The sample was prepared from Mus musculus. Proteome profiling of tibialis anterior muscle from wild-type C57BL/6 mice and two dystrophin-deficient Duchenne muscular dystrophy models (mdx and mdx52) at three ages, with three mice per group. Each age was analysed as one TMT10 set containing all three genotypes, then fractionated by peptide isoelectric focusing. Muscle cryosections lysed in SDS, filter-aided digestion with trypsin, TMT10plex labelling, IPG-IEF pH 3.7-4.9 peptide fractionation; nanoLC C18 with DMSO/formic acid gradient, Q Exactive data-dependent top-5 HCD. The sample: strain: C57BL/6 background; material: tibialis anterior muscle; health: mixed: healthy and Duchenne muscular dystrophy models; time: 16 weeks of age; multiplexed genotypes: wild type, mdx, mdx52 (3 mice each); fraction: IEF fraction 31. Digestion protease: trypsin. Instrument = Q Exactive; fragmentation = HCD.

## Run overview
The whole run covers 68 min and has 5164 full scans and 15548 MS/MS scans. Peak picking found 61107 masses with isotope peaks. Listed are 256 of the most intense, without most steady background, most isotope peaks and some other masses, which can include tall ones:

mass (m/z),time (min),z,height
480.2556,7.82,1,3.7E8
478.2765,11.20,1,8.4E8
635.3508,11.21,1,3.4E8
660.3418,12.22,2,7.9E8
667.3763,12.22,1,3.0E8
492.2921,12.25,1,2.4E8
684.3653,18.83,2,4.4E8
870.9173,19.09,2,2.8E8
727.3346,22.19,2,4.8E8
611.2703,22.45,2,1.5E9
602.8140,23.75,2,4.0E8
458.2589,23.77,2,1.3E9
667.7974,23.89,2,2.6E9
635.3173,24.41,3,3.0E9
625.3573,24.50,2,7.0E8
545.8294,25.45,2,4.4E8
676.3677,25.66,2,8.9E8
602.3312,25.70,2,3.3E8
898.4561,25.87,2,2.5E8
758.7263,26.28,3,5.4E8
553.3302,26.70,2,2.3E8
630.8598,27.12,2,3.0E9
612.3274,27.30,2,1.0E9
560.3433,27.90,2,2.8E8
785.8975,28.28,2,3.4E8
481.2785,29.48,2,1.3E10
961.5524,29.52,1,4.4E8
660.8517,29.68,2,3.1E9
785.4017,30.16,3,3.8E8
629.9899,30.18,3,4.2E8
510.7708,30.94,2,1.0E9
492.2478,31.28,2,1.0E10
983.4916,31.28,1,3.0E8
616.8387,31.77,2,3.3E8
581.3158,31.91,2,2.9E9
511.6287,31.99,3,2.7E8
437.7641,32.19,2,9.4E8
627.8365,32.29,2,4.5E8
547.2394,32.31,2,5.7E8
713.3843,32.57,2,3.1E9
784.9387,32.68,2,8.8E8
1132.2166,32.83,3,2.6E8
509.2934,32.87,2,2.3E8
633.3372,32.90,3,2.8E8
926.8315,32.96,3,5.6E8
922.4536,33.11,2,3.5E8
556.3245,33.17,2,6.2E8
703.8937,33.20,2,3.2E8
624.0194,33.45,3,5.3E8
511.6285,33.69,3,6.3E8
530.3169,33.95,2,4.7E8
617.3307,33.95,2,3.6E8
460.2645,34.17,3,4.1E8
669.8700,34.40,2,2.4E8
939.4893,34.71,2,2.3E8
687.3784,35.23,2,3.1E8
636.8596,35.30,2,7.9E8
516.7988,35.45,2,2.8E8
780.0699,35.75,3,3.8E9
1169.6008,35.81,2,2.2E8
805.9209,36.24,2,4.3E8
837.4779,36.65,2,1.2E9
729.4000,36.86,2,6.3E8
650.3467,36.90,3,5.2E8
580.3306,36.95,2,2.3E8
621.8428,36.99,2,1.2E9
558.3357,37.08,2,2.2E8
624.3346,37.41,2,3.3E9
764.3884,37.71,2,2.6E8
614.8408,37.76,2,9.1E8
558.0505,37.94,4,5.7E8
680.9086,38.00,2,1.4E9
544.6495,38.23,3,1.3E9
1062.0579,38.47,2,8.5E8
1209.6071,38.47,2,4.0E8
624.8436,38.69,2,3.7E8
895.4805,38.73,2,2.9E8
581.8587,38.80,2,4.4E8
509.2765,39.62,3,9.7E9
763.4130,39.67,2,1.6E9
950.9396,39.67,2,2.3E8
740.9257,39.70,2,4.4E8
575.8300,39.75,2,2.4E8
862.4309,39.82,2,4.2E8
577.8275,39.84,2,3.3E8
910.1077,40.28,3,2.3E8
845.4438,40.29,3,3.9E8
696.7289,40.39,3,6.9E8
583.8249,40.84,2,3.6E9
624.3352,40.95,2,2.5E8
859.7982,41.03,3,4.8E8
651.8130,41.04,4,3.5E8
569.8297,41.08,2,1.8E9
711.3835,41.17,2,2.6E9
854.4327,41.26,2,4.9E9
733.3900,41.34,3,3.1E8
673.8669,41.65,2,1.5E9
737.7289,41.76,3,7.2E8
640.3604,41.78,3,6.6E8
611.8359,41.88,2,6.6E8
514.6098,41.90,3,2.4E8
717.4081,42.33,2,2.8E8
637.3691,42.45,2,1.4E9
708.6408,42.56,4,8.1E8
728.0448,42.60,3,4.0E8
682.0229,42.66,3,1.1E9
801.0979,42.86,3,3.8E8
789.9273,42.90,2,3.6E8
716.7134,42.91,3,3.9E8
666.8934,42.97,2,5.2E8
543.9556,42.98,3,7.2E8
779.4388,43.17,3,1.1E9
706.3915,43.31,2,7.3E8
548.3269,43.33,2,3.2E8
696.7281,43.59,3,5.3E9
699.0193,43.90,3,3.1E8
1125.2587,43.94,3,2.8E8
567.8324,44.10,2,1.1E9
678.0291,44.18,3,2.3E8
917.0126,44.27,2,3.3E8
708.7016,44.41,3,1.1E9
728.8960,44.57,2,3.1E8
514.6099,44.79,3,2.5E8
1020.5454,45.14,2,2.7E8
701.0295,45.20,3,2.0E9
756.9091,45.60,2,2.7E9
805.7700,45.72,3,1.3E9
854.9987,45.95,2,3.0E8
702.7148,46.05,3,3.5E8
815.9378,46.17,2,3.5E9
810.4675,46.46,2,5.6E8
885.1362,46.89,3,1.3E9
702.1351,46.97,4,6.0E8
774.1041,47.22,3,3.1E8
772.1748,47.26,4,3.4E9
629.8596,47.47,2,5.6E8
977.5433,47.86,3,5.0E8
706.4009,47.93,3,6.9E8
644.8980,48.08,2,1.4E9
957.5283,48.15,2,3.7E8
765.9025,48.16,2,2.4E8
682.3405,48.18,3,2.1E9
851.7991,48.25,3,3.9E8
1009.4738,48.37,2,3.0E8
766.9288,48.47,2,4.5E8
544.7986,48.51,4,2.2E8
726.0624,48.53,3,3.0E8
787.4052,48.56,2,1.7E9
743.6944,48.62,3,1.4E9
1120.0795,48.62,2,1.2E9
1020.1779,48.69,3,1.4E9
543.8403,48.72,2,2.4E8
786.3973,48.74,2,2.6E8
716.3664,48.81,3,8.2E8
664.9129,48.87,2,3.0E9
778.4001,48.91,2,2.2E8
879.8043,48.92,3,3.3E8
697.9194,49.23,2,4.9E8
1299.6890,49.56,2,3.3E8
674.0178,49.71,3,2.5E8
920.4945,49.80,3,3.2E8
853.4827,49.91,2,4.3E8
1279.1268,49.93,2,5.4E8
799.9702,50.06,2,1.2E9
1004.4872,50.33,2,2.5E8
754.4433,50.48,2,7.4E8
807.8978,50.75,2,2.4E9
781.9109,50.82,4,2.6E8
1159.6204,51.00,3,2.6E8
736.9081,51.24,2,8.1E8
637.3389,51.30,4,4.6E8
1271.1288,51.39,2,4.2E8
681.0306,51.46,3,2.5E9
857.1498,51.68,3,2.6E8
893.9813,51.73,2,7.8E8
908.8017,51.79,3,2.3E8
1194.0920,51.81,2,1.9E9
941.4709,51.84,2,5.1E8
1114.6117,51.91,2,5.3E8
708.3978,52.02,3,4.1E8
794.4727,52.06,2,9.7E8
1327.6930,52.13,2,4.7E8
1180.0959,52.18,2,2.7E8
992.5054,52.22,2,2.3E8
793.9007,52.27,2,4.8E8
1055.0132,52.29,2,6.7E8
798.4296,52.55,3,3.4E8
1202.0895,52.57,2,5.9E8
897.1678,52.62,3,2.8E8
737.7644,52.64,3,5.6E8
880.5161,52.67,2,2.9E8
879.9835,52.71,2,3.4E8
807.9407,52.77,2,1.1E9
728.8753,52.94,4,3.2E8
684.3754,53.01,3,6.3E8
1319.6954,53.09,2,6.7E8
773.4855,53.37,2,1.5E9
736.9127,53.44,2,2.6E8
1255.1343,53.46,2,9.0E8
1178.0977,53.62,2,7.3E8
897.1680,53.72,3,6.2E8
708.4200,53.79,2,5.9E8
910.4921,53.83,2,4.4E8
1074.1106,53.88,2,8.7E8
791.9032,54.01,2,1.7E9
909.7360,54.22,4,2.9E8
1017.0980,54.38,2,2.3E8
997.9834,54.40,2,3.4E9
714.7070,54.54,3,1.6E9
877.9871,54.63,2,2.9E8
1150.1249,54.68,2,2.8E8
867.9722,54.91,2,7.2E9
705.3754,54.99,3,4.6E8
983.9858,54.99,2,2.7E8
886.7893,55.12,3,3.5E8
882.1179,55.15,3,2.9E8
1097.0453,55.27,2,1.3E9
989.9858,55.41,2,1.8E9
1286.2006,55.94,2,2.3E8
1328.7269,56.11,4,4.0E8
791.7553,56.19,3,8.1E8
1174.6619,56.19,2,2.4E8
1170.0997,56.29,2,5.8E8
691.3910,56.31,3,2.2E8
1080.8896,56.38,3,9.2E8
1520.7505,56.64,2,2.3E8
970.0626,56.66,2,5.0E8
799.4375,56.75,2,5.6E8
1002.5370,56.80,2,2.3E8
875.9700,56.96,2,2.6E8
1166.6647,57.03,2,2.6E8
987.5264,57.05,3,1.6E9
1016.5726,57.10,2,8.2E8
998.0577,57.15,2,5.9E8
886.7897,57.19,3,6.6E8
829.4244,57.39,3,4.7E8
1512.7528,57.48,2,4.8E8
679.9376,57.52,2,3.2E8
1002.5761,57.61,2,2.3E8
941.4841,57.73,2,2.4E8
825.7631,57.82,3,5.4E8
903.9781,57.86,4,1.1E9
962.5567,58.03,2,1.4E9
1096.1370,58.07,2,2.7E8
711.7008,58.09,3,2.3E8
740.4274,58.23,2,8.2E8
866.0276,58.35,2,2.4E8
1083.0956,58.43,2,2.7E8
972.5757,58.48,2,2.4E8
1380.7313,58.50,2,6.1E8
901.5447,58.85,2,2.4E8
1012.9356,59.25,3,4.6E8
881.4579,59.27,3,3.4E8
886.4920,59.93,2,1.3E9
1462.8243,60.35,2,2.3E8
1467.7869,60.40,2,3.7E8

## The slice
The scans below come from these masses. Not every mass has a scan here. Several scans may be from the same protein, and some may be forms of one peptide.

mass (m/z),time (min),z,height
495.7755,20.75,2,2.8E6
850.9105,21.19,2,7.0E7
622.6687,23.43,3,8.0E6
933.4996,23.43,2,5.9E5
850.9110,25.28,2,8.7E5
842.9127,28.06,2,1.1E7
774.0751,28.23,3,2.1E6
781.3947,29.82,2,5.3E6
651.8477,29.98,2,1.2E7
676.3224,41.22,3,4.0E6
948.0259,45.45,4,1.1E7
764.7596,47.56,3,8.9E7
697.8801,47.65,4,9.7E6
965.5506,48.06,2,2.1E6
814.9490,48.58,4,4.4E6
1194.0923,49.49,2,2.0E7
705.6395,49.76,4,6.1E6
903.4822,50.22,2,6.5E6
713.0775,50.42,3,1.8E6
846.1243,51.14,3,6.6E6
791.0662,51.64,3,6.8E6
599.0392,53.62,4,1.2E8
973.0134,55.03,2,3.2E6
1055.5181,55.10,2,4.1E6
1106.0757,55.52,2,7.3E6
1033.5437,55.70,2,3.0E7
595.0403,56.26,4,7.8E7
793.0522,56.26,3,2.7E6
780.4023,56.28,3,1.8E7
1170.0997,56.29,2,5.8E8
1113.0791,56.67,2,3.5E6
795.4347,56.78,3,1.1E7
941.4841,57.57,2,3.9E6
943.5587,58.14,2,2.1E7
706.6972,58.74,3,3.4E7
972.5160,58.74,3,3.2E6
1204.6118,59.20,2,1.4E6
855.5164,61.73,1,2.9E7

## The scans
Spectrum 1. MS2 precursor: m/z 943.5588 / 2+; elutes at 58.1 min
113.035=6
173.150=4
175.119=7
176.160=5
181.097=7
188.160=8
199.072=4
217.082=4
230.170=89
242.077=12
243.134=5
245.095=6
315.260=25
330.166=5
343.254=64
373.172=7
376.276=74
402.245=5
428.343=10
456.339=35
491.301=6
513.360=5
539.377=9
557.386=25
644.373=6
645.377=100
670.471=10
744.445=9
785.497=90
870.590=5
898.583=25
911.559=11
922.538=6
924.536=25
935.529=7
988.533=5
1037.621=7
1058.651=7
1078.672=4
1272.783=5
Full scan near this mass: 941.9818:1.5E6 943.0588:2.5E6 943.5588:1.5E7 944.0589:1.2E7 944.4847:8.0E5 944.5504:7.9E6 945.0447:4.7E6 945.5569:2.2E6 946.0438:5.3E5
Possible peptides:
1. (tmt)-LITLDLPM(ox)VPGDK(tmt) (secure, 99%)
Ion assignments:
230.17: tag ion
245.10: internal PM(ox)
315.26: a1
330.17: internal TLD
343.25: b1
376.28: y1
428.34: a2
456.34: b2
491.30: y2
539.38: b3-18
557.39: b3
645.38: y4
670.47: b4
744.45: y5
785.50: b5
870.59: a6
898.58: b6
911.56: precursor-64^2
924.54: y7-64
988.53: y7
1037.62: y8-64
1078.67: b8-64

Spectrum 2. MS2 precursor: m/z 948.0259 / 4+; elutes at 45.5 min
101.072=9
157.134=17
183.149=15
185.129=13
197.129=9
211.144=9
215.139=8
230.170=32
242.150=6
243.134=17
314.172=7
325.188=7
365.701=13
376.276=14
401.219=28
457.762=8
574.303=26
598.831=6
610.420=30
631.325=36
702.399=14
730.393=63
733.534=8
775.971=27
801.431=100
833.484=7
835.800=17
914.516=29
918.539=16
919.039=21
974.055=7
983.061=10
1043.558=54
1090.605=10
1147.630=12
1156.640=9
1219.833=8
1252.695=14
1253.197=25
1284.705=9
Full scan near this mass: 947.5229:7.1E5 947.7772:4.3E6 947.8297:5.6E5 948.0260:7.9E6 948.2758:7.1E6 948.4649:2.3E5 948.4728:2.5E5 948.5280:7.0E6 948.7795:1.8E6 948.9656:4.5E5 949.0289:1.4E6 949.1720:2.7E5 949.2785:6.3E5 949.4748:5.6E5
Possible peptides:
1. (tmt)-TQDGVALEIQPLNSQEGLDSEDK(tmt)EK(tmt)K(tmt) picked at isotope +1 (secure, 99%)
Ion assignments:
101.07: imm. Q
157.13: internal AL-28
183.15: internal PL-28
185.13: internal AL
211.14: internal PL
215.14: internal LE-28
230.17: tag ion
242.15: internal IQ
243.13: internal LE
314.17: internal ALE
325.19: internal PLN
376.28: y1
574.30: b3
610.42: y4^2
631.33: b4
702.40: a5
730.39: b5
733.53: y2
775.97: y7^2
801.43: b6
833.48: y8^2
914.52: b7
918.54: y10^2
919.04: y10^2 M+1
974.06: y11-18^2
983.06: y11^2
1043.56: b8
1090.61: y13^2
1147.63: y14^2
1156.64: b9
1219.83: y4
1252.70: y16^2
1253.20: y16^2 M+1
1284.71: b10

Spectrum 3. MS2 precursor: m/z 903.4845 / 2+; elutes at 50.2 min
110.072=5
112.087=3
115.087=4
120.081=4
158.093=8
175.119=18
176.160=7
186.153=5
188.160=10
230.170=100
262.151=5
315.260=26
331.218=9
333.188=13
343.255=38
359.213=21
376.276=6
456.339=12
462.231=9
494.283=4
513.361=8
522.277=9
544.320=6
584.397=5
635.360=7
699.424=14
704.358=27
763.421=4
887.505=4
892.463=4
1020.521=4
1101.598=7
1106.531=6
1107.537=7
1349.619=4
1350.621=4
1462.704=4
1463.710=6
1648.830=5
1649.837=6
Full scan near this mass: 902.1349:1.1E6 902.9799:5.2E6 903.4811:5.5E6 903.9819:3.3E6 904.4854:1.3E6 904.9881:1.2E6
Possible peptides:
1. (tmt)-EYLQEQLEQLQR (secure, 98%)
Ion assignments:
112.09: imm. R-17
158.09: y1-17
175.12: y1
230.17: tag ion
331.22: a1
359.21: b1
494.28: a2
522.28: b2
544.32: y4
635.36: b3
763.42: b4
892.46: b5
1020.52: b6
Further peaks fit a co-eluting peptide: (tmt)-ILGADTSVDLEETGR (2+, m/z 902.98): y3 333.19, b2 456.34, y4 462.23, b3 513.36, b4 584.40, b5 699.42, y6 704.36, b7 887.51, b9 1101.60, y10 1106.53, y13 1349.62, y14 1462.70

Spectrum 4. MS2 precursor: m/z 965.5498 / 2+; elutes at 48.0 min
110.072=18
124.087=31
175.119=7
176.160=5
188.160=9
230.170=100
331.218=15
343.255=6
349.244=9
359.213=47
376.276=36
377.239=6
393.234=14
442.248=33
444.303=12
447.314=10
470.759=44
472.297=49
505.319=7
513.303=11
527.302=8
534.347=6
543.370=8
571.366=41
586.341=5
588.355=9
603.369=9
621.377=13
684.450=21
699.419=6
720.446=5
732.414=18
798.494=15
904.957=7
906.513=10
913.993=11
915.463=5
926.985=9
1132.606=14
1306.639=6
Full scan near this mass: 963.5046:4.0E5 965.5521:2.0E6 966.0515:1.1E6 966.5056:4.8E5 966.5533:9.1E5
Possible peptides:
1. (tmt)-ELVLNPEGEVSSAK(tmt) (secure, 99%)
Ion assignments:
230.17: tag ion
331.22: a1
359.21: b1
376.28: y1
444.30: a2
447.31: y2
472.30: b2
534.35: y3
543.37: a3
571.37: b3
603.37: y4-18
621.38: y4
684.45: b4
720.45: y5
798.49: b5
906.51: y7
1132.61: y9

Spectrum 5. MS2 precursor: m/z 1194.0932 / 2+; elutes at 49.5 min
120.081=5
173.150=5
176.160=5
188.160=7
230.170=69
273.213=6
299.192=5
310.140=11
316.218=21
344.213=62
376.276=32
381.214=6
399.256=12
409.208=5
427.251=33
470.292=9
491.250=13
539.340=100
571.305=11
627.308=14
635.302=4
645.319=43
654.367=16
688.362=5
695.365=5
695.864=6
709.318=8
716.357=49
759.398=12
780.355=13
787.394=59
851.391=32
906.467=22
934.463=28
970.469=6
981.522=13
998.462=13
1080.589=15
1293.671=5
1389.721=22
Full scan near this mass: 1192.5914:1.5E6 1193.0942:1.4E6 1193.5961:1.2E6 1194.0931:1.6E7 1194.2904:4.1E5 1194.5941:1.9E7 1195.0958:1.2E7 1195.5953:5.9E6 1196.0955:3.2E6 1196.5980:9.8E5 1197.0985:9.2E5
Possible peptides:
1. (tmt)-NM(ox)W(diox)AAFPPDVGGNVDYK(tmt) (probable, 90%)
Ion assignments:
120.08: imm. F
230.17: tag ion
310.14: internal PPD
316.22: a1
344.21: b1
376.28: y1
409.21: internal PPDV
427.25: b2-64
491.25: b2
539.34: y2
645.32: b3-64
654.37: y3
695.37: y11^2
695.86: y11^2 M+1
709.32: b3
716.36: b4-64
780.36: b4
787.39: b5-64
851.39: b5
934.46: b6-64
970.47: a6
981.52: y7
998.46: b6
1080.59: y8
1389.72: y11

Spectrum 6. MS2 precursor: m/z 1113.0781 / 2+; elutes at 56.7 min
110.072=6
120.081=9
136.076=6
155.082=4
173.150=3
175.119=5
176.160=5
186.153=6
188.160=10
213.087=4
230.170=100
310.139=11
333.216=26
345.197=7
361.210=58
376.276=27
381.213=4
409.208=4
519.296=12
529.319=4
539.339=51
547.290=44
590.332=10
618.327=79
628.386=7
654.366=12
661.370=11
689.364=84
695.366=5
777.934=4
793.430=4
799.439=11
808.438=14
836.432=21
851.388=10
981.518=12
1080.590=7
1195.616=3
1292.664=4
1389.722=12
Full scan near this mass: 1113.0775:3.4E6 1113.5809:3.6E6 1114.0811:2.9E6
Compared with scan 5, this peptide measures about 162.03 Da lighter. Recurring here: scan 5's y1, y2, y3, y7, y8, y11 and y11^2. Shifted by that mass: that scan's b3 to 547.29 (b2 here), b4 to 618.33 (b3 here), b5 to 689.36 (b4 here), b6 to 836.43 (b5 here).
Possible peptides:
1. (tmt)-MWAAFPPDVGGNVDYK(tmt) (secure, 99%)
Ion assignments:
120.08: imm. F
136.08: imm. Y
213.09: internal PD
230.17: tag ion
310.14: internal PPD
333.22: a1
361.21: b1
376.28: y1
409.21: internal PPDV
519.30: a2
539.34: y2
547.29: b2
590.33: a3
618.33: b3
654.37: y3
661.37: a4
689.36: b4
695.37: y11^2
808.44: a5
836.43: b5
981.52: y7
1080.59: y8
1195.62: y9
1292.66: y10
1389.72: y11

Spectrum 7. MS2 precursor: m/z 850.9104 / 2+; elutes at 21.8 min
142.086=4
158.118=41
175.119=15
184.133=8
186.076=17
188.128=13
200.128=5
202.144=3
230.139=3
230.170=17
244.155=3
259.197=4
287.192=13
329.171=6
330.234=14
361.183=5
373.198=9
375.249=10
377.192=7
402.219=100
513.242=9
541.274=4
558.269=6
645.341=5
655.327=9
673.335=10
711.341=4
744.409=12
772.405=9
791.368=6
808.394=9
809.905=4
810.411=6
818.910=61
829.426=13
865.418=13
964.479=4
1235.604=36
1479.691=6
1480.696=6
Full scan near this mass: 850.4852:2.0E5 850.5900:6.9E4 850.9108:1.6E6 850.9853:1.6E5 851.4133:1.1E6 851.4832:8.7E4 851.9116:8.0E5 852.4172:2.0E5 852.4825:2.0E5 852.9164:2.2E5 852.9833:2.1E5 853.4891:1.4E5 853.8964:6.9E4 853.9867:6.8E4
Possible peptides:
1. (tmt)-GDP(ox)GTVGPP(ox)GPM(ox)GER (uncertain, 50%)
2. (tmt)-GDP(ox)GTVGPP(ox)GP(ox)MGER (outside chance, 5%)
3. (tmt)-GDP(ox)GTVGP(ox)P(ox)GPMGER (outside chance, 5%)
Ion assignments, taking the likeliest candidate:
175.12: y1
230.17: tag ion
259.20: a1
287.19: b1
361.18: y3
402.22: b2
541.27: y5-64
645.34: a5
655.33: b5-18
673.34: b5
711.34: y7-64
744.41: a6
772.41: b6
808.39: y8-64
818.91: precursor-64^2
829.43: b7
865.42: y9-64
1235.60: y13-64

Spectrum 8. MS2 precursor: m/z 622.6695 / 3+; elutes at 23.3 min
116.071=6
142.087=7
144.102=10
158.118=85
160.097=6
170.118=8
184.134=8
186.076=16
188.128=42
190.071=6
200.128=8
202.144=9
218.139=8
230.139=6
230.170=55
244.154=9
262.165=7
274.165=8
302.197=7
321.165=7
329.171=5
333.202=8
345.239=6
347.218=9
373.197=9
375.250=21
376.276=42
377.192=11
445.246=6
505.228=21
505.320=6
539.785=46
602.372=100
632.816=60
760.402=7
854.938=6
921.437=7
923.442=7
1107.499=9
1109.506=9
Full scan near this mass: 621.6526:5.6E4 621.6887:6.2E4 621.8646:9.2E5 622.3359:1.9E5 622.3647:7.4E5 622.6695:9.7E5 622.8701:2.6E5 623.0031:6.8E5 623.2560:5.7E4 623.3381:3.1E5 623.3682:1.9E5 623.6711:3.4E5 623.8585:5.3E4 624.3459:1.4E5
Possible peptides:
1. (tmt)-C(cam)DK(tmt)TDADPEK(tmt) (secure, 99%)
Ion assignments:
230.17: tag ion
244.15: y2-18^2
376.28: y1
505.23: b2
505.32: y2
539.79: b5^2
602.37: y3
632.82: b7^2

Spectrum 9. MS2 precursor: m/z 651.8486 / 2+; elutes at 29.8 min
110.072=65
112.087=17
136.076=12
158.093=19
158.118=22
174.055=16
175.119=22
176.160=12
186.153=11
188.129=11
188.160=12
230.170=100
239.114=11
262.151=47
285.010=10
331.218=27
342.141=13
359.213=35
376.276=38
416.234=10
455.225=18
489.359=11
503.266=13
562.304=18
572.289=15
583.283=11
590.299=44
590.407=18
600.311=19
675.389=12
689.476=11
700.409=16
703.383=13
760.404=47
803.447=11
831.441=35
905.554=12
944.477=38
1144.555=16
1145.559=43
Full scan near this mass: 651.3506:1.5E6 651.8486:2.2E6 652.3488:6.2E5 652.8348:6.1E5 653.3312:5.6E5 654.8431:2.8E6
Possible peptides:
1. (tmt)-EGSSIGAID(-h2o)SR (probable, 90%)
Ion assignments:
112.09: imm. R-17
158.09: y1-17
175.12: y1
230.17: tag ion
262.15: y2
331.22: a1
342.14: y3-17
359.21: b1
416.23: b2
455.23: y4-17
503.27: b3
562.30: a4
572.29: b4-18
583.28: y6-17
590.30: b4
600.31: y6
675.39: a5
703.38: b5
760.40: b6
803.45: a7
831.44: b7
944.48: y10

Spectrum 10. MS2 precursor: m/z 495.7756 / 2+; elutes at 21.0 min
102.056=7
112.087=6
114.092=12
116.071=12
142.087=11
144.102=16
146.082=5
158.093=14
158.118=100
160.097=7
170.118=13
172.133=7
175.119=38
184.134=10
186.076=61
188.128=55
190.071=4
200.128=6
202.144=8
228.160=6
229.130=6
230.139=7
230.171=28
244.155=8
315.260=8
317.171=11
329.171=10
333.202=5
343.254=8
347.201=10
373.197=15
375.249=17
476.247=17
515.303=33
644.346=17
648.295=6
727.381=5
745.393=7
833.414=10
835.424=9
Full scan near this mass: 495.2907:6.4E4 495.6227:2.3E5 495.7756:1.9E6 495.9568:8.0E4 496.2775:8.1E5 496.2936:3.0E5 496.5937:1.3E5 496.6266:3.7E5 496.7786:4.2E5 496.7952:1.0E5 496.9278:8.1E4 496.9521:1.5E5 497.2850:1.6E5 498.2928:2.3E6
Possible peptides:
1. (tmt)-IGDETAR (secure, 99%)
Ion assignments:
102.06: imm. E
112.09: imm. R-17
158.09: y1-17
175.12: y1
229.13: y2-17
230.17: tag ion
315.26: a1
343.25: b1
347.20: y3
476.25: y4
515.30: b3
644.35: b4
648.30: y6
727.38: b5-18
745.39: b5

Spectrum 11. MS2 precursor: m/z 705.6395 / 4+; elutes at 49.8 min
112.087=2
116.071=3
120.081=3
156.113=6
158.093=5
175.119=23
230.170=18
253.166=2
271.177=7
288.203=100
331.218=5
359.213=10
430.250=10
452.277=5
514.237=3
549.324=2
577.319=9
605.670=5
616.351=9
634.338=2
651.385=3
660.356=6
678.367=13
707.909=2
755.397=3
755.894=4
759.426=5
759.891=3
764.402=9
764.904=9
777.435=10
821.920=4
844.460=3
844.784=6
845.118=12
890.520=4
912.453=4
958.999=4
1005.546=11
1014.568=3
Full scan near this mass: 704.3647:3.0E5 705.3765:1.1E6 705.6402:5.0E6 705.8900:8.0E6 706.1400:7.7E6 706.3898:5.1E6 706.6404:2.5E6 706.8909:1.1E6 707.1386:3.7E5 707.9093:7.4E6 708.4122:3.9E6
Possible peptides:
1. (tmt)-EAFTVIDQNRDGIIDK(tmt)E(me)DLR (favoured, 70%)
2. (tmt)-EAFTVIDQNRDGIIDK(tmt)ED(me)LR (outside chance, 20%)
Ion assignments, taking the likeliest candidate:
112.09: imm. R-17
120.08: imm. F
158.09: y1-17
175.12: y1
230.17: tag ion
271.18: y2-17
288.20: y2
331.22: a1
359.21: b1
430.25: b2
452.28: y5^2
514.24: internal DQNR
549.32: a3
577.32: b3
605.67: y13^3
616.35: internal DK(tmt)E(me)
651.39: y9^2
660.36: b4-18
678.37: b4
759.43: b5-18
759.89: b11^2
777.44: b5
844.78: b18^3
845.12: b18^3 M+1
890.52: b6
959.00: b15^2
1005.55: b7

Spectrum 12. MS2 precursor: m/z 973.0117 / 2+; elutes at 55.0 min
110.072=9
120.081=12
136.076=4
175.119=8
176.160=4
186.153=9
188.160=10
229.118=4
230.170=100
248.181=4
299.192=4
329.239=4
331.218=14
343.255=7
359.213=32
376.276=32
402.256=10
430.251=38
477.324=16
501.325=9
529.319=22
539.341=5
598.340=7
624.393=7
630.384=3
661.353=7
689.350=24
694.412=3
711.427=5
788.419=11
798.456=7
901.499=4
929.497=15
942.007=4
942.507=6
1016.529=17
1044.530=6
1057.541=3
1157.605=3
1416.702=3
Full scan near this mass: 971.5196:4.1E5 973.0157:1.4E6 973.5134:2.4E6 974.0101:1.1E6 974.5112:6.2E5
Possible peptides:
1. (tmt)-EAVC(cam)VIDMSSFTK(tmt) (secure, 99%)
Ion assignments:
120.08: imm. F
229.12: internal ID
230.17: tag ion
331.22: a1
359.21: b1
376.28: y1
402.26: a2
430.25: b2
477.32: y2
501.33: a3
529.32: b3
624.39: y3
661.35: a4
689.35: b4
711.43: y4
788.42: b5
798.46: y5
901.50: b6
929.50: y6
1016.53: b7
1044.53: y7
1157.61: y8
1416.70: y10

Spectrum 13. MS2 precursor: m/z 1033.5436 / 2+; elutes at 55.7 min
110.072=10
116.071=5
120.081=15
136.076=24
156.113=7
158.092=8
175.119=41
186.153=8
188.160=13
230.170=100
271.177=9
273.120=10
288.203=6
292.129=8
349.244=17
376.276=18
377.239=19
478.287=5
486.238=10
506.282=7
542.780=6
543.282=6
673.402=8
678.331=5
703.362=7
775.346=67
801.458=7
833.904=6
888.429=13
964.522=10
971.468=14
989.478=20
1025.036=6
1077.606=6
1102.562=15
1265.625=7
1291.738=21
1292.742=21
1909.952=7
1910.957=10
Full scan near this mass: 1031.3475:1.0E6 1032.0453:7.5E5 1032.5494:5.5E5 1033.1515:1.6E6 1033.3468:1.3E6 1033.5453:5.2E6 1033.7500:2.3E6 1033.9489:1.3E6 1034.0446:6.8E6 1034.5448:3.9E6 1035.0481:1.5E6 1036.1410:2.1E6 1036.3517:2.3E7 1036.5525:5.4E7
Possible peptides:
1. (tmt)-FEDGD(-h2o)LTLYQSNAILR (probable, 85%)
Ion assignments:
120.08: imm. F
136.08: imm. Y
158.09: y1-17
175.12: y1
230.17: tag ion
271.18: y2-17
273.12: internal SNA
288.20: y2
292.13: internal YQ
349.24: a1
377.24: b1
478.29: a2
506.28: b2
673.40: y6
678.33: b4
775.35: b5
801.46: y7
888.43: b6
964.52: y8
971.47: b7-18
989.48: b7
1025.04: precursor-17^2
1077.61: y9
1102.56: b8
1265.63: b9
1291.74: y11
1292.74: y11 M+1

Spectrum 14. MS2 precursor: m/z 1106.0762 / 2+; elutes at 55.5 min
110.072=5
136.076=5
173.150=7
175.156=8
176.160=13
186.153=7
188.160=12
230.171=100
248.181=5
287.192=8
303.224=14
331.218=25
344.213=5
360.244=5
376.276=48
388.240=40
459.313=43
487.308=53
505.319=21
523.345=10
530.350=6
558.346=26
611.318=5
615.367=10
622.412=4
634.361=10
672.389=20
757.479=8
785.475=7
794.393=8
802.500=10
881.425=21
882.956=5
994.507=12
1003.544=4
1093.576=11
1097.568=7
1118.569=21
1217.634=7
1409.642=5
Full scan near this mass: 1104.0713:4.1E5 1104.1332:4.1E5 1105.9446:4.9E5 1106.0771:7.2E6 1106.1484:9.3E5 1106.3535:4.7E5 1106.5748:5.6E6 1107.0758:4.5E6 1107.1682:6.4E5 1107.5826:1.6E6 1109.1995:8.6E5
Possible peptides:
1. (tmt)-TGVAGGLW(diox)DVLSC(cam)EEK(tmt) (probable, 90%)
Ion assignments:
230.17: tag ion
303.22: a1
331.22: b1
360.24: a2
376.28: y1
388.24: b2
459.31: a3
487.31: b3
505.32: y2
530.35: a4
558.35: b4
615.37: b5
634.36: y3
672.39: b6
757.48: a7
785.48: b7
794.39: y4
881.43: y5
994.51: y6
1003.54: b8
1093.58: y7
1097.57: precursor-17^2
1118.57: b9
1217.63: b10
1409.64: y9-17

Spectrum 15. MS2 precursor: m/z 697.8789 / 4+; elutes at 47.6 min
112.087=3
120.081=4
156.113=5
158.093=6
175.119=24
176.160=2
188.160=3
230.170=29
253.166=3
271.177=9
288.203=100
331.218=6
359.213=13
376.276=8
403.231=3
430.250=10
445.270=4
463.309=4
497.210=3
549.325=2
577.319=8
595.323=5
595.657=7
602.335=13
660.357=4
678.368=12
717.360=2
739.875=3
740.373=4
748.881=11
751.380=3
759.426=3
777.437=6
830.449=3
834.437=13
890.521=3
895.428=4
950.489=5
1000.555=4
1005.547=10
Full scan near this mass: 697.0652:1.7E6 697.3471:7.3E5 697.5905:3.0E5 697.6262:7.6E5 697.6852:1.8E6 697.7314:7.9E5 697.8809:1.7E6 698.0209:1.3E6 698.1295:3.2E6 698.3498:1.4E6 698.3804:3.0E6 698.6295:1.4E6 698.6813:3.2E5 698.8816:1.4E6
Possible peptides:
1. (tmt)-EAFTVIDQN(-nh3)RDGIIDK(tmt)EDLR (uncertain, 50%)
2. (tmt)-EAFTVIDQ(-nh3)NRDGIIDK(tmt)EDLR (outside chance, 25%)
Ion assignments, taking the likeliest candidate:
112.09: imm. R-17
120.08: imm. F
158.09: y1-17
175.12: y1
230.17: tag ion
271.18: y2-17
288.20: y2
331.22: a1
359.21: b1
403.23: y3
430.25: b2
445.27: y5^2
497.21: internal DQN(-nh3)R
549.33: a3
577.32: b3
595.32: y13^3
595.66: y13^3 M+1
602.34: internal DK(tmt)E
660.36: b4-18
678.37: b4
717.36: internal DK(tmt)ED
751.38: b11^2
759.43: b5-18
777.44: b5
834.44: b18^3
890.52: b6
950.49: b15^2
1005.55: b7

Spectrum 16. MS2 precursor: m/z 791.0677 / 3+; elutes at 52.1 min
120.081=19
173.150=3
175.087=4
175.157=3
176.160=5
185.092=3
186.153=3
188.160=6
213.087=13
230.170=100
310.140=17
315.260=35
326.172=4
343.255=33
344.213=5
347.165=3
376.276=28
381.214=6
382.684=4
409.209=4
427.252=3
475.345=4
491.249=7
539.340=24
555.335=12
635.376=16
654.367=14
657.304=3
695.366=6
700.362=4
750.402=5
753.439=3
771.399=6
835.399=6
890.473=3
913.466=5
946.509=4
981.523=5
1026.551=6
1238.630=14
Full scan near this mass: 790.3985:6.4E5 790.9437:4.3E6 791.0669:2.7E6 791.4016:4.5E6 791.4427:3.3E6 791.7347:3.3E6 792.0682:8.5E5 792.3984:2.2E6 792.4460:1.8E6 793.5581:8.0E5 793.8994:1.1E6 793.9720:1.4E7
Relative to scan 5, this peptide measures about 15.99 Da lighter. The peaks in common include that scan's b1, b2, y1, y2, y3, y7 and y11^2. Moved by the same mass: scan 5's b5 to 835.40.
Possible peptides:
1. (tmt)-NM(ox)W(ox)AAFPPDVGGNVDYK(tmt) (favoured, 75%)
Ion assignments:
120.08: imm. F
230.17: tag ion
310.14: internal PPD
344.21: b1
376.28: y1
409.21: internal PPDV
427.25: b2-64
491.25: b2
539.34: y2
654.37: y3
695.37: y11^2
700.36: b4-64
753.44: y4
771.40: b5-64
835.40: b5
981.52: y7

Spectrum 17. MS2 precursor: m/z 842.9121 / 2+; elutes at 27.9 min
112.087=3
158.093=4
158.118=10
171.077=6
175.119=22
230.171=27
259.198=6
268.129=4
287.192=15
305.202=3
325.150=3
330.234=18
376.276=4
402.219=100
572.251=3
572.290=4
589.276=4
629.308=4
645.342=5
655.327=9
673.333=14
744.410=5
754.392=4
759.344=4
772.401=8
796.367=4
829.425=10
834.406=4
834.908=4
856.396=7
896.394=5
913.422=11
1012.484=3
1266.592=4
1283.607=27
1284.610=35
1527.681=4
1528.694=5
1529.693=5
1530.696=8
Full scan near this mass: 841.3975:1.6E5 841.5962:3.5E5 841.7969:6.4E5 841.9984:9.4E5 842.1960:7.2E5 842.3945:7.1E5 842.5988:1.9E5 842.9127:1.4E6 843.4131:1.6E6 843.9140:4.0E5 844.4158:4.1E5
Possible peptides:
1. (tmt)-GDP(ox)GTVGPP(ox)GPMGER (favoured, 70%)
Ion assignments:
112.09: imm. R-17
158.09: y1-17
171.08: internal P(ox)G
175.12: y1
230.17: tag ion
259.20: a1
268.13: internal GPP(ox)
287.19: b1
325.15: internal GPP(ox)G
402.22: b2
572.25: y5-17
572.29: b4
589.28: y5
645.34: a5
655.33: b5-18
673.33: b5
744.41: a6
754.39: b6-18
759.34: y7
772.40: b6
829.43: b7
834.41: precursor-17^2
834.91: precursor-17^2 M+1
856.40: y8
896.39: y9-17
913.42: y9
1012.48: y10
1266.59: y13-17
1283.61: y13
1284.61: y13 M+1

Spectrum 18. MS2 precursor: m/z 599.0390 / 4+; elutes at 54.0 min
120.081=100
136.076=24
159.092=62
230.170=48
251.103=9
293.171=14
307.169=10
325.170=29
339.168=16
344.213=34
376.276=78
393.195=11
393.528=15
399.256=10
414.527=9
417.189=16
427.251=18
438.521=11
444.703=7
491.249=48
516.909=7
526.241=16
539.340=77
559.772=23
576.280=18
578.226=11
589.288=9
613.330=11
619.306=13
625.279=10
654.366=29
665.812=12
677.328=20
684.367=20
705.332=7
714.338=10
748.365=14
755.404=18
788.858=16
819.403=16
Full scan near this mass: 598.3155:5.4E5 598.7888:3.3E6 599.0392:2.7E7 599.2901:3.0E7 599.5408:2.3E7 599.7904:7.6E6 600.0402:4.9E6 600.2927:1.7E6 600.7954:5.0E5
Against scan 5, the neutral mass is about 5.96 Da heavier. Shared peaks include scan 5's b1, b2, y1, y2 and y3.
Possible peptides:
1. (tmt)-NM(ox)WAAFPPDVGGNVDYK(tmt) + a calcium ion in place of two protons (+37.947 Da) (site open) (probable, 90%)
Ion assignments:
120.08: imm. F
136.08: imm. Y
159.09: imm. W
230.17: tag ion
344.21: b1
376.28: y1
427.25: b2-64
491.25: b2
539.34: y2
613.33: b3-64
654.37: y3
665.81: y10^2
677.33: b3
684.37: b4-64
705.33: y11-18^2
714.34: y11^2
748.37: b4
755.40: b5-64
819.40: b5

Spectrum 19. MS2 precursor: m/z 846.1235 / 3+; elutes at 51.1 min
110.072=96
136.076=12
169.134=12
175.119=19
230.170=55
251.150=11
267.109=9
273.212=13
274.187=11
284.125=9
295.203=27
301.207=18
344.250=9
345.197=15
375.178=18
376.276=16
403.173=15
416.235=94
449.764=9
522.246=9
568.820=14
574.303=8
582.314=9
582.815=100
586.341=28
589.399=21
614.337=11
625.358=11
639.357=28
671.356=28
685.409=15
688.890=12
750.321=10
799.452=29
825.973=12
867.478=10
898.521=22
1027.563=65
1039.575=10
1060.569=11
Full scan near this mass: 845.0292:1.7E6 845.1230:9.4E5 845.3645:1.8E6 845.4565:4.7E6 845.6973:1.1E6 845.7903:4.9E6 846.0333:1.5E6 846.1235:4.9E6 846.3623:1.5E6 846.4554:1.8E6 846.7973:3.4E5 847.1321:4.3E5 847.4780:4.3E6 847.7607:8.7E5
Possible peptides:
1. (tmt)-ADPTGPVEGTVIESFTDK(tmt)GR picked at isotope +2 (probable, 90%)
Ion assignments:
175.12: y1
230.17: tag ion
273.21: a1
295.20: y3^2
301.21: b1
416.24: b2
586.34: a4
589.40: y3
614.34: b4
671.36: b5
867.48: b7
1039.58: y7

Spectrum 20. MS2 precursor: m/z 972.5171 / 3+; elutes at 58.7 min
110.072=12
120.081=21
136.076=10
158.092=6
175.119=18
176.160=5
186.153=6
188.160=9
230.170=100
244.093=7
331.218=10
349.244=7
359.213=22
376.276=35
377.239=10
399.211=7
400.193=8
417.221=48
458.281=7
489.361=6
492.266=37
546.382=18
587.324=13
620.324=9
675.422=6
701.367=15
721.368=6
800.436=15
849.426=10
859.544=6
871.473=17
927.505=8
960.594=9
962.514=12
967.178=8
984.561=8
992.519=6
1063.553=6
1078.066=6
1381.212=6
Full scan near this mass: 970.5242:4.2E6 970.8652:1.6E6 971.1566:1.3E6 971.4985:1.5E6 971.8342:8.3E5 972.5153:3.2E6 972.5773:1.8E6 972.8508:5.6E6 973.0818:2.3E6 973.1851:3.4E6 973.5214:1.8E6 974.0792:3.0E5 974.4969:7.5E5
Possible peptides:
1. (tmt)-FDQTQIQEFK(tmt)EAFTVIDQNR (secure, 99%)
Ion assignments:
120.08: imm. F
158.09: y1-17
175.12: y1
230.17: tag ion
349.24: a1
377.24: b1
399.21: y3-18
400.19: y3-17
417.22: y3
492.27: b2
620.32: b3
721.37: b4
849.43: b5
962.51: b6
992.52: y8
1063.55: y9
1078.07: b14-17^2
Further peaks fit a co-eluting peptide: (tmt)-EVENVAITALEGLK(tmt) (2+, m/z 972.58): y1 376.28, b2 458.28, y2 489.36, y3 546.38, b3 587.32, y4 675.42, b4 701.37, b5 800.44, y6 859.54, b6 871.47, y7 960.59, b7 984.56

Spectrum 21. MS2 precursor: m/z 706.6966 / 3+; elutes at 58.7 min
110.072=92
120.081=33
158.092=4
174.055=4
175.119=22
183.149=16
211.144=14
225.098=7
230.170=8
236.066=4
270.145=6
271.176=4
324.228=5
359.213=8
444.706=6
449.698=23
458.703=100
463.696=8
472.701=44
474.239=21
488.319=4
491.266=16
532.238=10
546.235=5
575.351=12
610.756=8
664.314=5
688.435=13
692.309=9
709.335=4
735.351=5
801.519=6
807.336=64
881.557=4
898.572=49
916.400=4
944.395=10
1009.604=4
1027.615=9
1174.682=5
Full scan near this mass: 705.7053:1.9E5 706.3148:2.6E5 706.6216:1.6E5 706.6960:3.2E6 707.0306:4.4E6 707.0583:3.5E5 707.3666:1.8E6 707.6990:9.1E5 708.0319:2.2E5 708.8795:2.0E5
Possible peptides:
1. (tmt)-EDW(diox)DHFEPLLSSLLR (probable, 90%)
Ion assignments:
110.07: imm. H
120.08: imm. F
158.09: y1-17
175.12: y1
183.15: internal PL-28
211.14: internal PL
230.17: tag ion
271.18: y2-17
324.23: internal PLL
359.21: b1
463.70: b5-18^2
472.70: b5^2
474.24: b2
488.32: y4
546.24: b6^2
575.35: y5
610.76: b7^2
664.31: a3
688.44: y6
692.31: b3
801.52: y7
807.34: b4
898.57: y8
916.40: a5
944.40: b5
1009.60: y9-18
1027.62: y9
1174.68: y10

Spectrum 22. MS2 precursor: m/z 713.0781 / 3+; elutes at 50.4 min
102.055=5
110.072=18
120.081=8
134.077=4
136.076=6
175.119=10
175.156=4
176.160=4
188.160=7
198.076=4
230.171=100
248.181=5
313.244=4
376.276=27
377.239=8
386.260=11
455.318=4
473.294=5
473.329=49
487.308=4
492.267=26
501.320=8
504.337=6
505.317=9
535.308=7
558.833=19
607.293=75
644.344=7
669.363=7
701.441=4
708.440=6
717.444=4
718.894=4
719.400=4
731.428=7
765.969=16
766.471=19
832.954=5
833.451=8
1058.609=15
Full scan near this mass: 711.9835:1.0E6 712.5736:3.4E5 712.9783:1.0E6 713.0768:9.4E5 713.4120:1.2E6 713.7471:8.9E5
Possible peptides:
1. (tmt)-FDDPK(tmt)FEVIDK(tmt)P (secure, 99%)
Ion assignments:
102.06: imm. E
120.08: imm. F
230.17: tag ion
377.24: b1
455.32: y2-18
473.29: internal DK(tmt)
473.33: y2
492.27: b2
607.29: b3
669.36: b7^2
701.44: y4
708.44: y8-18^2
717.44: y8^2
718.89: b8^2
719.40: b8^2 M+1
731.43: internal PK(tmt)FE
765.97: y9^2
766.47: y9^2 M+1
832.95: b10^2
833.45: b10^2 M+1
1058.61: y7-18

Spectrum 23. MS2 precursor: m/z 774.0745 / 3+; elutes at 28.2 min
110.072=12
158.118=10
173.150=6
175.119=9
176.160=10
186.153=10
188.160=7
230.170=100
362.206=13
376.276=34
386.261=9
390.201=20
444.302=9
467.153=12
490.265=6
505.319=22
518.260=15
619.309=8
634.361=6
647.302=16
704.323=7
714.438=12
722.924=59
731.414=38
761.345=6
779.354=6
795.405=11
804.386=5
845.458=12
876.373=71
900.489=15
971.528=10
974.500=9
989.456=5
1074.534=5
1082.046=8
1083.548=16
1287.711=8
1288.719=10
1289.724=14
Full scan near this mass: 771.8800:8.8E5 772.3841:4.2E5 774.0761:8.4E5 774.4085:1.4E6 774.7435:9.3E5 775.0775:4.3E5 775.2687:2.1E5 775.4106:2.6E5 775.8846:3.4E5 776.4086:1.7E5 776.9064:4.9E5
Possible peptides:
1. (tmt)-C(cam)QEGGDIK(tmt)ENPEEK(tmt) (secure, 99%)
Ion assignments:
230.17: tag ion
362.21: a1
376.28: y1
390.20: b1
490.27: a2
505.32: y2
518.26: b2
619.31: a3
634.36: y3
647.30: b3
704.32: b4
714.44: internal IK(tmt)EN
722.92: y8^2
731.41: y4
761.35: b5
795.41: b10^2
845.46: y5
876.37: b6
974.50: y6
989.46: b7

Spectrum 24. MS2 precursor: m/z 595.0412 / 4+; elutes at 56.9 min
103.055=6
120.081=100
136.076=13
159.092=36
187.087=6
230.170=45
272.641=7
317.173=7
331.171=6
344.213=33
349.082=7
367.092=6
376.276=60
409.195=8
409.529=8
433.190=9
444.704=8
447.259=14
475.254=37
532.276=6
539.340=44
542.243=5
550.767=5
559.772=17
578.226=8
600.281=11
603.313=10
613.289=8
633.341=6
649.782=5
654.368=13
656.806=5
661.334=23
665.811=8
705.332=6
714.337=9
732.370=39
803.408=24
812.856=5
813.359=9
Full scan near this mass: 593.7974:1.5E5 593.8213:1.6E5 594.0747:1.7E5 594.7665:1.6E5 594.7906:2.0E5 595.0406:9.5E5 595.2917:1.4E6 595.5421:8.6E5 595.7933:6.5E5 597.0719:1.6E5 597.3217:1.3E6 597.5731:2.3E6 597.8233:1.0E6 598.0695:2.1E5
Compared with scan 18, the neutral mass is about 15.99 Da lighter. Recurring here: scan 18's b1, y1, y2, y3, y10^2 and y11^2. Shifted by that mass: that scan's b2 to 475.25, b3 to 661.33, b4 to 732.37, b5 to 803.41.
Possible peptides:
1. (tmt)-NMWAAFPPDVGGNVDYK(tmt) with a calcium ion in place of two protons (+37.947 Da) (unlocalised) (probable, 90%)
Ion assignments:
120.08: imm. F
136.08: imm. Y
159.09: imm. W
230.17: tag ion
344.21: b1
367.09: internal D(ca)VGG
376.28: y1
447.26: a2
475.25: b2
539.34: y2
633.34: a3
654.37: y3
656.81: y10-18^2
661.33: b3
665.81: y10^2
705.33: y11-18^2
714.34: y11^2
732.37: b4
803.41: b5

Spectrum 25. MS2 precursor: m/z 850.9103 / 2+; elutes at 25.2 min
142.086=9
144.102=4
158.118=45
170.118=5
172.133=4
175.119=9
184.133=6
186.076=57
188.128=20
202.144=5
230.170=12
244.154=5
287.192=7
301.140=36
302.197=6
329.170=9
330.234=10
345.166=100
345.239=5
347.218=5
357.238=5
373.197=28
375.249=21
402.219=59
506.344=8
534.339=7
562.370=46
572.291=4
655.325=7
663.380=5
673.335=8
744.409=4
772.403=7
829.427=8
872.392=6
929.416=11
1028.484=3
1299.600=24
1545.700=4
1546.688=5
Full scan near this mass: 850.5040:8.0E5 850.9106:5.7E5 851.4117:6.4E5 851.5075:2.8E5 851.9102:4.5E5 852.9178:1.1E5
Possible peptides:
1. (tmt)-GDP(ox)GTVGPP(ox)GPM(ox)GER (uncertain, 55%)
2. (tmt)-GDP(ox)GTVGPP(ox)GP(ox)MGER (outside chance, 5%)
3. (tmt)-GDP(ox)GTVGP(ox)P(ox)GPMGER (outside chance, 5%)
Ion assignments, taking the likeliest candidate:
175.12: y1
230.17: tag ion
287.19: b1
402.22: b2
572.29: b4
655.33: b5-18
673.34: b5
744.41: a6
772.40: b6
829.43: b7
872.39: y8
929.42: y9
1028.48: y10
1299.60: y13

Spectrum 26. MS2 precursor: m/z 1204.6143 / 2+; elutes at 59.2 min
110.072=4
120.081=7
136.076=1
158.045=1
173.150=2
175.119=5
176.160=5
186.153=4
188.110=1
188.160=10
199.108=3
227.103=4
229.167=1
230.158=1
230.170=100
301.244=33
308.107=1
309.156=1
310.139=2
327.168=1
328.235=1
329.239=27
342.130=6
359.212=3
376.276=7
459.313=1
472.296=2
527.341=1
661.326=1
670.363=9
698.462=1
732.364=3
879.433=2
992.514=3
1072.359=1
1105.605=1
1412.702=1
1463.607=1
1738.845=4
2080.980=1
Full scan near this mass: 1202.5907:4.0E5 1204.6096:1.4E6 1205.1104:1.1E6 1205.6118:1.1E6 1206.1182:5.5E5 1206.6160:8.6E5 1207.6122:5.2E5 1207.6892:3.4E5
Possible peptides:
1. (tmt)-VPEDPTQC(cam)FLLFANQTE(me)R (probable, 85%)
Ion assignments:
120.08: imm. F
175.12: y1
230.17: tag ion
301.24: a1
309.16: internal PTQ-18
327.17: internal PTQ
329.24: b1
342.13: internal PED
527.34: a3
661.33: y5
670.36: b4
732.36: y6
879.43: y7
992.51: y8
1105.61: y9
1412.70: y11
1738.85: y14

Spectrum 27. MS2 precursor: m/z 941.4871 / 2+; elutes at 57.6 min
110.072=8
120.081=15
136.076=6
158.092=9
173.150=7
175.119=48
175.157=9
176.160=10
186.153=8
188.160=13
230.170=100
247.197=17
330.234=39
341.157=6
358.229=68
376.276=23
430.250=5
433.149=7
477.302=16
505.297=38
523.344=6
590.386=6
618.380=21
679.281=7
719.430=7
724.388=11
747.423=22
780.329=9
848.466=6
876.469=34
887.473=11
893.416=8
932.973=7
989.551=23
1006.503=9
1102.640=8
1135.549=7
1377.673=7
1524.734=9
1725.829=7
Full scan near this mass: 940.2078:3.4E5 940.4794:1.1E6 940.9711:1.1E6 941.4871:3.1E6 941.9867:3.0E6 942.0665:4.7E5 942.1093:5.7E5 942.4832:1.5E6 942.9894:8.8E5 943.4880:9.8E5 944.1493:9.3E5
Possible peptides:
1. (tmt)-QFLEELLTTQC(cam)DR (secure, 99%)
Ion assignments:
120.08: imm. F
158.09: y1-17
175.12: y1
230.17: tag ion
330.23: a1
358.23: b1
433.15: y3-17
477.30: a2
505.30: b2
590.39: a3
618.38: b3
679.28: y5
719.43: a4
747.42: b4
780.33: y6
848.47: a5
876.47: b5
893.42: y7
932.97: precursor-17^2
989.55: b6
1006.50: y8
1102.64: b7
1135.55: y9
1377.67: y11
1524.73: y12

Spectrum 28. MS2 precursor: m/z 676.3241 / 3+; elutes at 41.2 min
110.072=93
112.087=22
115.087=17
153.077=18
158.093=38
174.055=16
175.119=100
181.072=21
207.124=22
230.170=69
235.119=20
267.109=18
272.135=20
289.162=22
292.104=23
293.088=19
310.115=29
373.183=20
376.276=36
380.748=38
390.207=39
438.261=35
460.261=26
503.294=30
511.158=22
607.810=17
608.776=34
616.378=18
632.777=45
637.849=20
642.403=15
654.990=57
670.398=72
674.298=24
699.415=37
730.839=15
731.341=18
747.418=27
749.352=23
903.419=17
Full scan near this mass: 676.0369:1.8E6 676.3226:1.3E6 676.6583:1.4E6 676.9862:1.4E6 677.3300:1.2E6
Possible peptides:
1. (tmt)-C(cam)MLDRDEDM(ox)LITGGR (secure, 98%)
Ion assignments:
112.09: imm. R-17
158.09: y1-17
175.12: y1
230.17: tag ion
272.14: y3-17
289.16: y3
373.18: y4-17
503.29: y5
616.38: y6
632.78: b8^2
654.99: precursor-64^3
699.42: y7-64
731.34: b4-18
749.35: b4

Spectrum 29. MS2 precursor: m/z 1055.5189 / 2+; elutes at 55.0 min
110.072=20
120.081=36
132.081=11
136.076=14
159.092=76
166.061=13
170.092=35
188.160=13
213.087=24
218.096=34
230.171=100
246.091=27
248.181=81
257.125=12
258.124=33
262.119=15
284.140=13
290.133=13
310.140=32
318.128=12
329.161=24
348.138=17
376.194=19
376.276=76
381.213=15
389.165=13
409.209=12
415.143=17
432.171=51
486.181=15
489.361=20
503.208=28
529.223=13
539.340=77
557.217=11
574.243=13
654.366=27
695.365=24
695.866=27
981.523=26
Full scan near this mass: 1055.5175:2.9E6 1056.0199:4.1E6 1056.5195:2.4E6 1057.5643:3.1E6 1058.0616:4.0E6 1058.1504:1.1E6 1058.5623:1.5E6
Against scan 6, this peptide measures about 115.12 Da lighter. Recurring here: scan 6's y1, y2, y3, y7 and y11^2. Moved by the same mass: scan 6's b1 to 246.09 (b2 here), b2 to 432.17 (b3 here), b3 to 503.21 (b4 here), b4 to 574.24 (b5 here).
Possible peptides:
1. NMWAAFPPDVGGNVDYK(tmt) (secure, 99%)
Ion assignments:
120.08: imm. F
136.08: imm. Y
159.09: imm. W
213.09: internal PD
218.10: a2
230.17: tag ion
246.09: b2
258.12: internal WA
290.13: internal MW-28
310.14: internal PPD
318.13: internal MW
329.16: internal WAA
376.28: y1
389.17: internal MWA
409.21: internal PPDV
415.14: b3-17
432.17: b3
486.18: b4-17
503.21: b4
539.34: y2
557.22: b5-17
574.24: b5
654.37: y3
695.37: y11^2
695.87: y11^2 M+1
981.52: y7

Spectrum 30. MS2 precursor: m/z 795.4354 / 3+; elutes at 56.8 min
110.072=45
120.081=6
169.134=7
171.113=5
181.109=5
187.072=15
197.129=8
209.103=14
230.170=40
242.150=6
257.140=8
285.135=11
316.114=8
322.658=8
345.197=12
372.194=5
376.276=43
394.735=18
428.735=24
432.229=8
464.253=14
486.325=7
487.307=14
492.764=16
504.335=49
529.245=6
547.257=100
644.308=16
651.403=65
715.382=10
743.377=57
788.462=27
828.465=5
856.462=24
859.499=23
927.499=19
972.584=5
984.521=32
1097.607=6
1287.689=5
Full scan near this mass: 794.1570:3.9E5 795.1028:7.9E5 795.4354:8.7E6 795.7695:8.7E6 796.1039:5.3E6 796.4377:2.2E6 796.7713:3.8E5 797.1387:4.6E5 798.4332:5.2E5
Possible peptides:
1. (tmt)-DSDPVLAGIGEEIAHFQK(tmt) (secure, 99%)
Ion assignments:
110.07: imm. H
120.08: imm. F
169.13: internal PV-28
171.11: internal GI
181.11: internal AH-28
187.07: internal GE
197.13: internal PV
209.10: internal AH
230.17: tag ion
242.15: internal LAG
257.14: internal HF-28
285.14: internal HF
316.11: internal GEE
345.20: b1
376.28: y1
394.74: y4^2
432.23: b2
486.33: y2-18
487.31: y2-17
504.34: y2
529.25: b3-18
547.26: b3
644.31: b4
651.40: y3
715.38: a5
743.38: b5
788.46: y4
828.47: a6
856.46: b6
859.50: y5
927.50: b7
972.58: y6
984.52: b8
1097.61: b9
1287.69: y9

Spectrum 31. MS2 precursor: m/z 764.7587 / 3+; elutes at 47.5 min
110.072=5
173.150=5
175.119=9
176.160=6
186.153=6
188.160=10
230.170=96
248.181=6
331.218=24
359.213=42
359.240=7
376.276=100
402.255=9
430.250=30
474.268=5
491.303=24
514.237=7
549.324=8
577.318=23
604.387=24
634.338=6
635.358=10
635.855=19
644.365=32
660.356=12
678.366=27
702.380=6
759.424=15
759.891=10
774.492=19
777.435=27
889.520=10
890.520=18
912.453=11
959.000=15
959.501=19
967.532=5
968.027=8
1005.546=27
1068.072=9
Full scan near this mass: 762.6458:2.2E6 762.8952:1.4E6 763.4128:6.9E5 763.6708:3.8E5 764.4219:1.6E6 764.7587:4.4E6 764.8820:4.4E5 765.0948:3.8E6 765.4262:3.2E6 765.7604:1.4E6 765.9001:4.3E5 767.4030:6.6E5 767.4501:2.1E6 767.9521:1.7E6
Possible peptides:
1. (tmt)-EAFTVIDQNRDGIIDK(tmt) (secure, 99%)
Ion assignments:
230.17: tag ion
331.22: a1
359.21: b1
359.24: y4^2
376.28: y1
402.26: a2
430.25: b2
491.30: y2
514.24: internal DQNR
549.32: a3
577.32: b3
604.39: y3
635.36: y9-18^2
635.86: y9-17^2
644.37: y9^2
660.36: b4-18
678.37: b4
702.38: b10^2
759.42: b5-18
759.89: b11^2
774.49: y5
777.44: b5
889.52: y6
890.52: b6
959.00: b15^2
959.50: b15^2 M+1
967.53: y15^2
968.03: y15^2 M+1
1005.55: b7

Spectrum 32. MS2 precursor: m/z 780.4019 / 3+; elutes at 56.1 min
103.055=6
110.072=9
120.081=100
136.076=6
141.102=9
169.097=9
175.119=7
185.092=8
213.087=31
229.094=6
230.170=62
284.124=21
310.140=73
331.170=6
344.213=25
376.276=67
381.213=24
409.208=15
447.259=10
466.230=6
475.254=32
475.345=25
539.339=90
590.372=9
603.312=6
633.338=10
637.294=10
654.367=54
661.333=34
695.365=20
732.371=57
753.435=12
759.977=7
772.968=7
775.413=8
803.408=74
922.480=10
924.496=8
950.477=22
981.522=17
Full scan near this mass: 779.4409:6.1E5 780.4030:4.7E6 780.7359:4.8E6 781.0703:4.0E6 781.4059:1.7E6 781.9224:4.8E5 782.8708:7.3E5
Relative to scan 29, this peptide measures about 229.16 Da heavier. Shared peaks include scan 29's y1, y2, y3, y7 and y11^2. Shifted by that mass: that scan's b2 to 475.25, b3 to 661.33, b4 to 732.37, b5 to 803.41.
Possible peptides:
1. (tmt)-NMWAAFPPDVGGNVDYK(tmt) (secure, 99%)
Ion assignments:
120.08: imm. F
136.08: imm. Y
185.09: internal PD-28
213.09: internal PD
229.09: internal GGN
230.17: tag ion
310.14: internal PPD
344.21: b1
376.28: y1
409.21: internal PPDV
447.26: a2
466.23: internal PPDVG
475.25: b2
539.34: y2
633.34: a3
654.37: y3
661.33: b3
695.37: y11^2
732.37: b4
753.44: y4
775.41: a5
803.41: b5
922.48: a6
924.50: y6
950.48: b6
981.52: y7

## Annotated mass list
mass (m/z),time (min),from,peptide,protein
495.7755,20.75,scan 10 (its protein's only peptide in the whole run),(tmt)-IGDETAR,Tmem11 (rests on one peptide)
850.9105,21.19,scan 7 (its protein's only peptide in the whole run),(tmt)-GDP(ox)GTVGPP(ox)GPM(ox)GER (uncertain),"Col5a2, if the peptide is right (rests on one peptide)"
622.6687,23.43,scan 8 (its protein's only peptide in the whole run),(tmt)-C(cam)DK(tmt)TDADPEK(tmt),Mtif2 (rests on one peptide)
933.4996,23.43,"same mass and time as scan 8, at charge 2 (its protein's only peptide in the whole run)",(tmt)-C(cam)DK(tmt)TDADPEK(tmt),Mtif2 (rests on one peptide)
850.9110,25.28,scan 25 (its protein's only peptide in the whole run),(tmt)-GDP(ox)GTVGPP(ox)GPM(ox)GER (uncertain),"Col5a2, if the peptide is right (rests on one peptide)"
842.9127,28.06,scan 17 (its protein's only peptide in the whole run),(tmt)-GDP(ox)GTVGPP(ox)GPMGER (uncertain),"Col5a2, if the peptide is right (rests on one peptide)"
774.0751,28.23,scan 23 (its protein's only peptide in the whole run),(tmt)-C(cam)QEGGDIK(tmt)ENPEEK(tmt),Jph1 (rests on one peptide)
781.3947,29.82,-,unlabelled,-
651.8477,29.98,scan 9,(tmt)-EGSSIGAID(-h2o)SR,Cs
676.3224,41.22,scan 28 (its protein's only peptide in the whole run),(tmt)-C(cam)MLDRDEDM(ox)LITGGR,Xdh (rests on one peptide)
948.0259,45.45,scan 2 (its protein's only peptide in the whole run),(tmt)-TQDGVALEIQPLNSQEGLDSEDK(tmt)EK(tmt)K(tmt) picked at isotope +1,Atp2b4 (rests on one peptide)
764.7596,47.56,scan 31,(tmt)-EAFTVIDQNRDGIIDK(tmt),Myl11
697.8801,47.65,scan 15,(tmt)-EAFTVIDQN(-nh3)RDGIIDK(tmt)EDLR (only a guess),"Myl11, if the peptide is right"
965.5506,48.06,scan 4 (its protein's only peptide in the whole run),(tmt)-ELVLNPEGEVSSAK(tmt),Rbm12 (rests on one peptide)
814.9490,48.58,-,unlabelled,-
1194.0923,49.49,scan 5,(tmt)-NM(ox)W(diox)AAFPPDVGGNVDYK(tmt),Myl11
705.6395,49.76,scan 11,(tmt)-EAFTVIDQNRDGIIDK(tmt)E(me)DLR (site uncertain),Myl11
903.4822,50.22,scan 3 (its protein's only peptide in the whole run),(tmt)-EYLQEQLEQLQR,Ikbkg (rests on one peptide)
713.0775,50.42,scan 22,(tmt)-FDDPK(tmt)FEVIDK(tmt)P,Atp5pf
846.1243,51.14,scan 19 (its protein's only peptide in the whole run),(tmt)-ADPTGPVEGTVIESFTDK(tmt)GR picked at isotope +2,Mtif2 (rests on one peptide)
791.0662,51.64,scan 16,(tmt)-NM(ox)W(ox)AAFPPDVGGNVDYK(tmt) (uncertain),"Myl11, if the peptide is right"
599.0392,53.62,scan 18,(tmt)-NM(ox)WAAFPPDVGGNVDYK(tmt) with a calcium ion in place of two protons (+37.947 Da); the site is not settled,Myl11
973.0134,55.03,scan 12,(tmt)-EAVC(cam)VIDMSSFTK(tmt),Pdpr
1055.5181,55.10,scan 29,NMWAAFPPDVGGNVDYK(tmt),Myl11
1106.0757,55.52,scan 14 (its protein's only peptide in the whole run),(tmt)-TGVAGGLW(diox)DVLSC(cam)EEK(tmt),Mrc1 (rests on one peptide)
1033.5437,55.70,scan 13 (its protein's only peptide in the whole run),(tmt)-FEDGD(-h2o)LTLYQSNAILR,Gstp1 (or a close relative) (rests on one peptide)
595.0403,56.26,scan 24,(tmt)-NMWAAFPPDVGGNVDYK(tmt) + a calcium ion in place of two protons (+37.947 Da) (site open),Myl11
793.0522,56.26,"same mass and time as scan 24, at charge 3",(tmt)-NMWAAFPPDVGGNVDYK(tmt) with a calcium ion in place of two protons (+37.947 Da) (unlocalised),Myl11
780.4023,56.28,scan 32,(tmt)-NMWAAFPPDVGGNVDYK(tmt),Myl11
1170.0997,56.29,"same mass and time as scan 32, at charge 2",(tmt)-NMWAAFPPDVGGNVDYK(tmt),Myl11
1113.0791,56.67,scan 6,(tmt)-MWAAFPPDVGGNVDYK(tmt),Myl11
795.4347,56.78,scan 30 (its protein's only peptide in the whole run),(tmt)-DSDPVLAGIGEEIAHFQK(tmt),Nup214 (rests on one peptide)
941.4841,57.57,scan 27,(tmt)-QFLEELLTTQC(cam)DR,Myl11
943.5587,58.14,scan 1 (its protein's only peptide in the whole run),(tmt)-LITLDLPM(ox)VPGDK(tmt),Scn4a (rests on one peptide)
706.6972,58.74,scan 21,(tmt)-EDW(diox)DHFEPLLSSLLR,Pdpr
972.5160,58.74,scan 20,(tmt)-FDQTQIQEFK(tmt)EAFTVIDQNR,Myl11
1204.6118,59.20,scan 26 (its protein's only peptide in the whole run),(tmt)-VPEDPTQC(cam)FLLFANQTE(me)R,Cyb5r1 (rests on one peptide)
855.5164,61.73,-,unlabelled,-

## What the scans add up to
- Scans 5, 6, 11, 18, 20, 24, 27, 29, 31 and 32: 6 peptides of Myosin regulatory light chain 11 (Myl11, P97457). These scans cover residues 22-51, 118-130 and 138-154 of its 169 residues. Scans 15 and 16 may belong here too.
- Scans 8 and 19: 2 peptides of Translation initiation factor IF-2, mitochondrial (Mtif2, Q91YJ5). These scans cover residues 290-299 and 349-368 of its 727 residues.
- Scans 12 and 21: 2 peptides of Pyruvate dehydrogenase phosphatase regulatory subunit, mitochondrial (Pdpr, Q7TSQ8). These scans cover residues 326-340 and 518-530 of its 878 residues.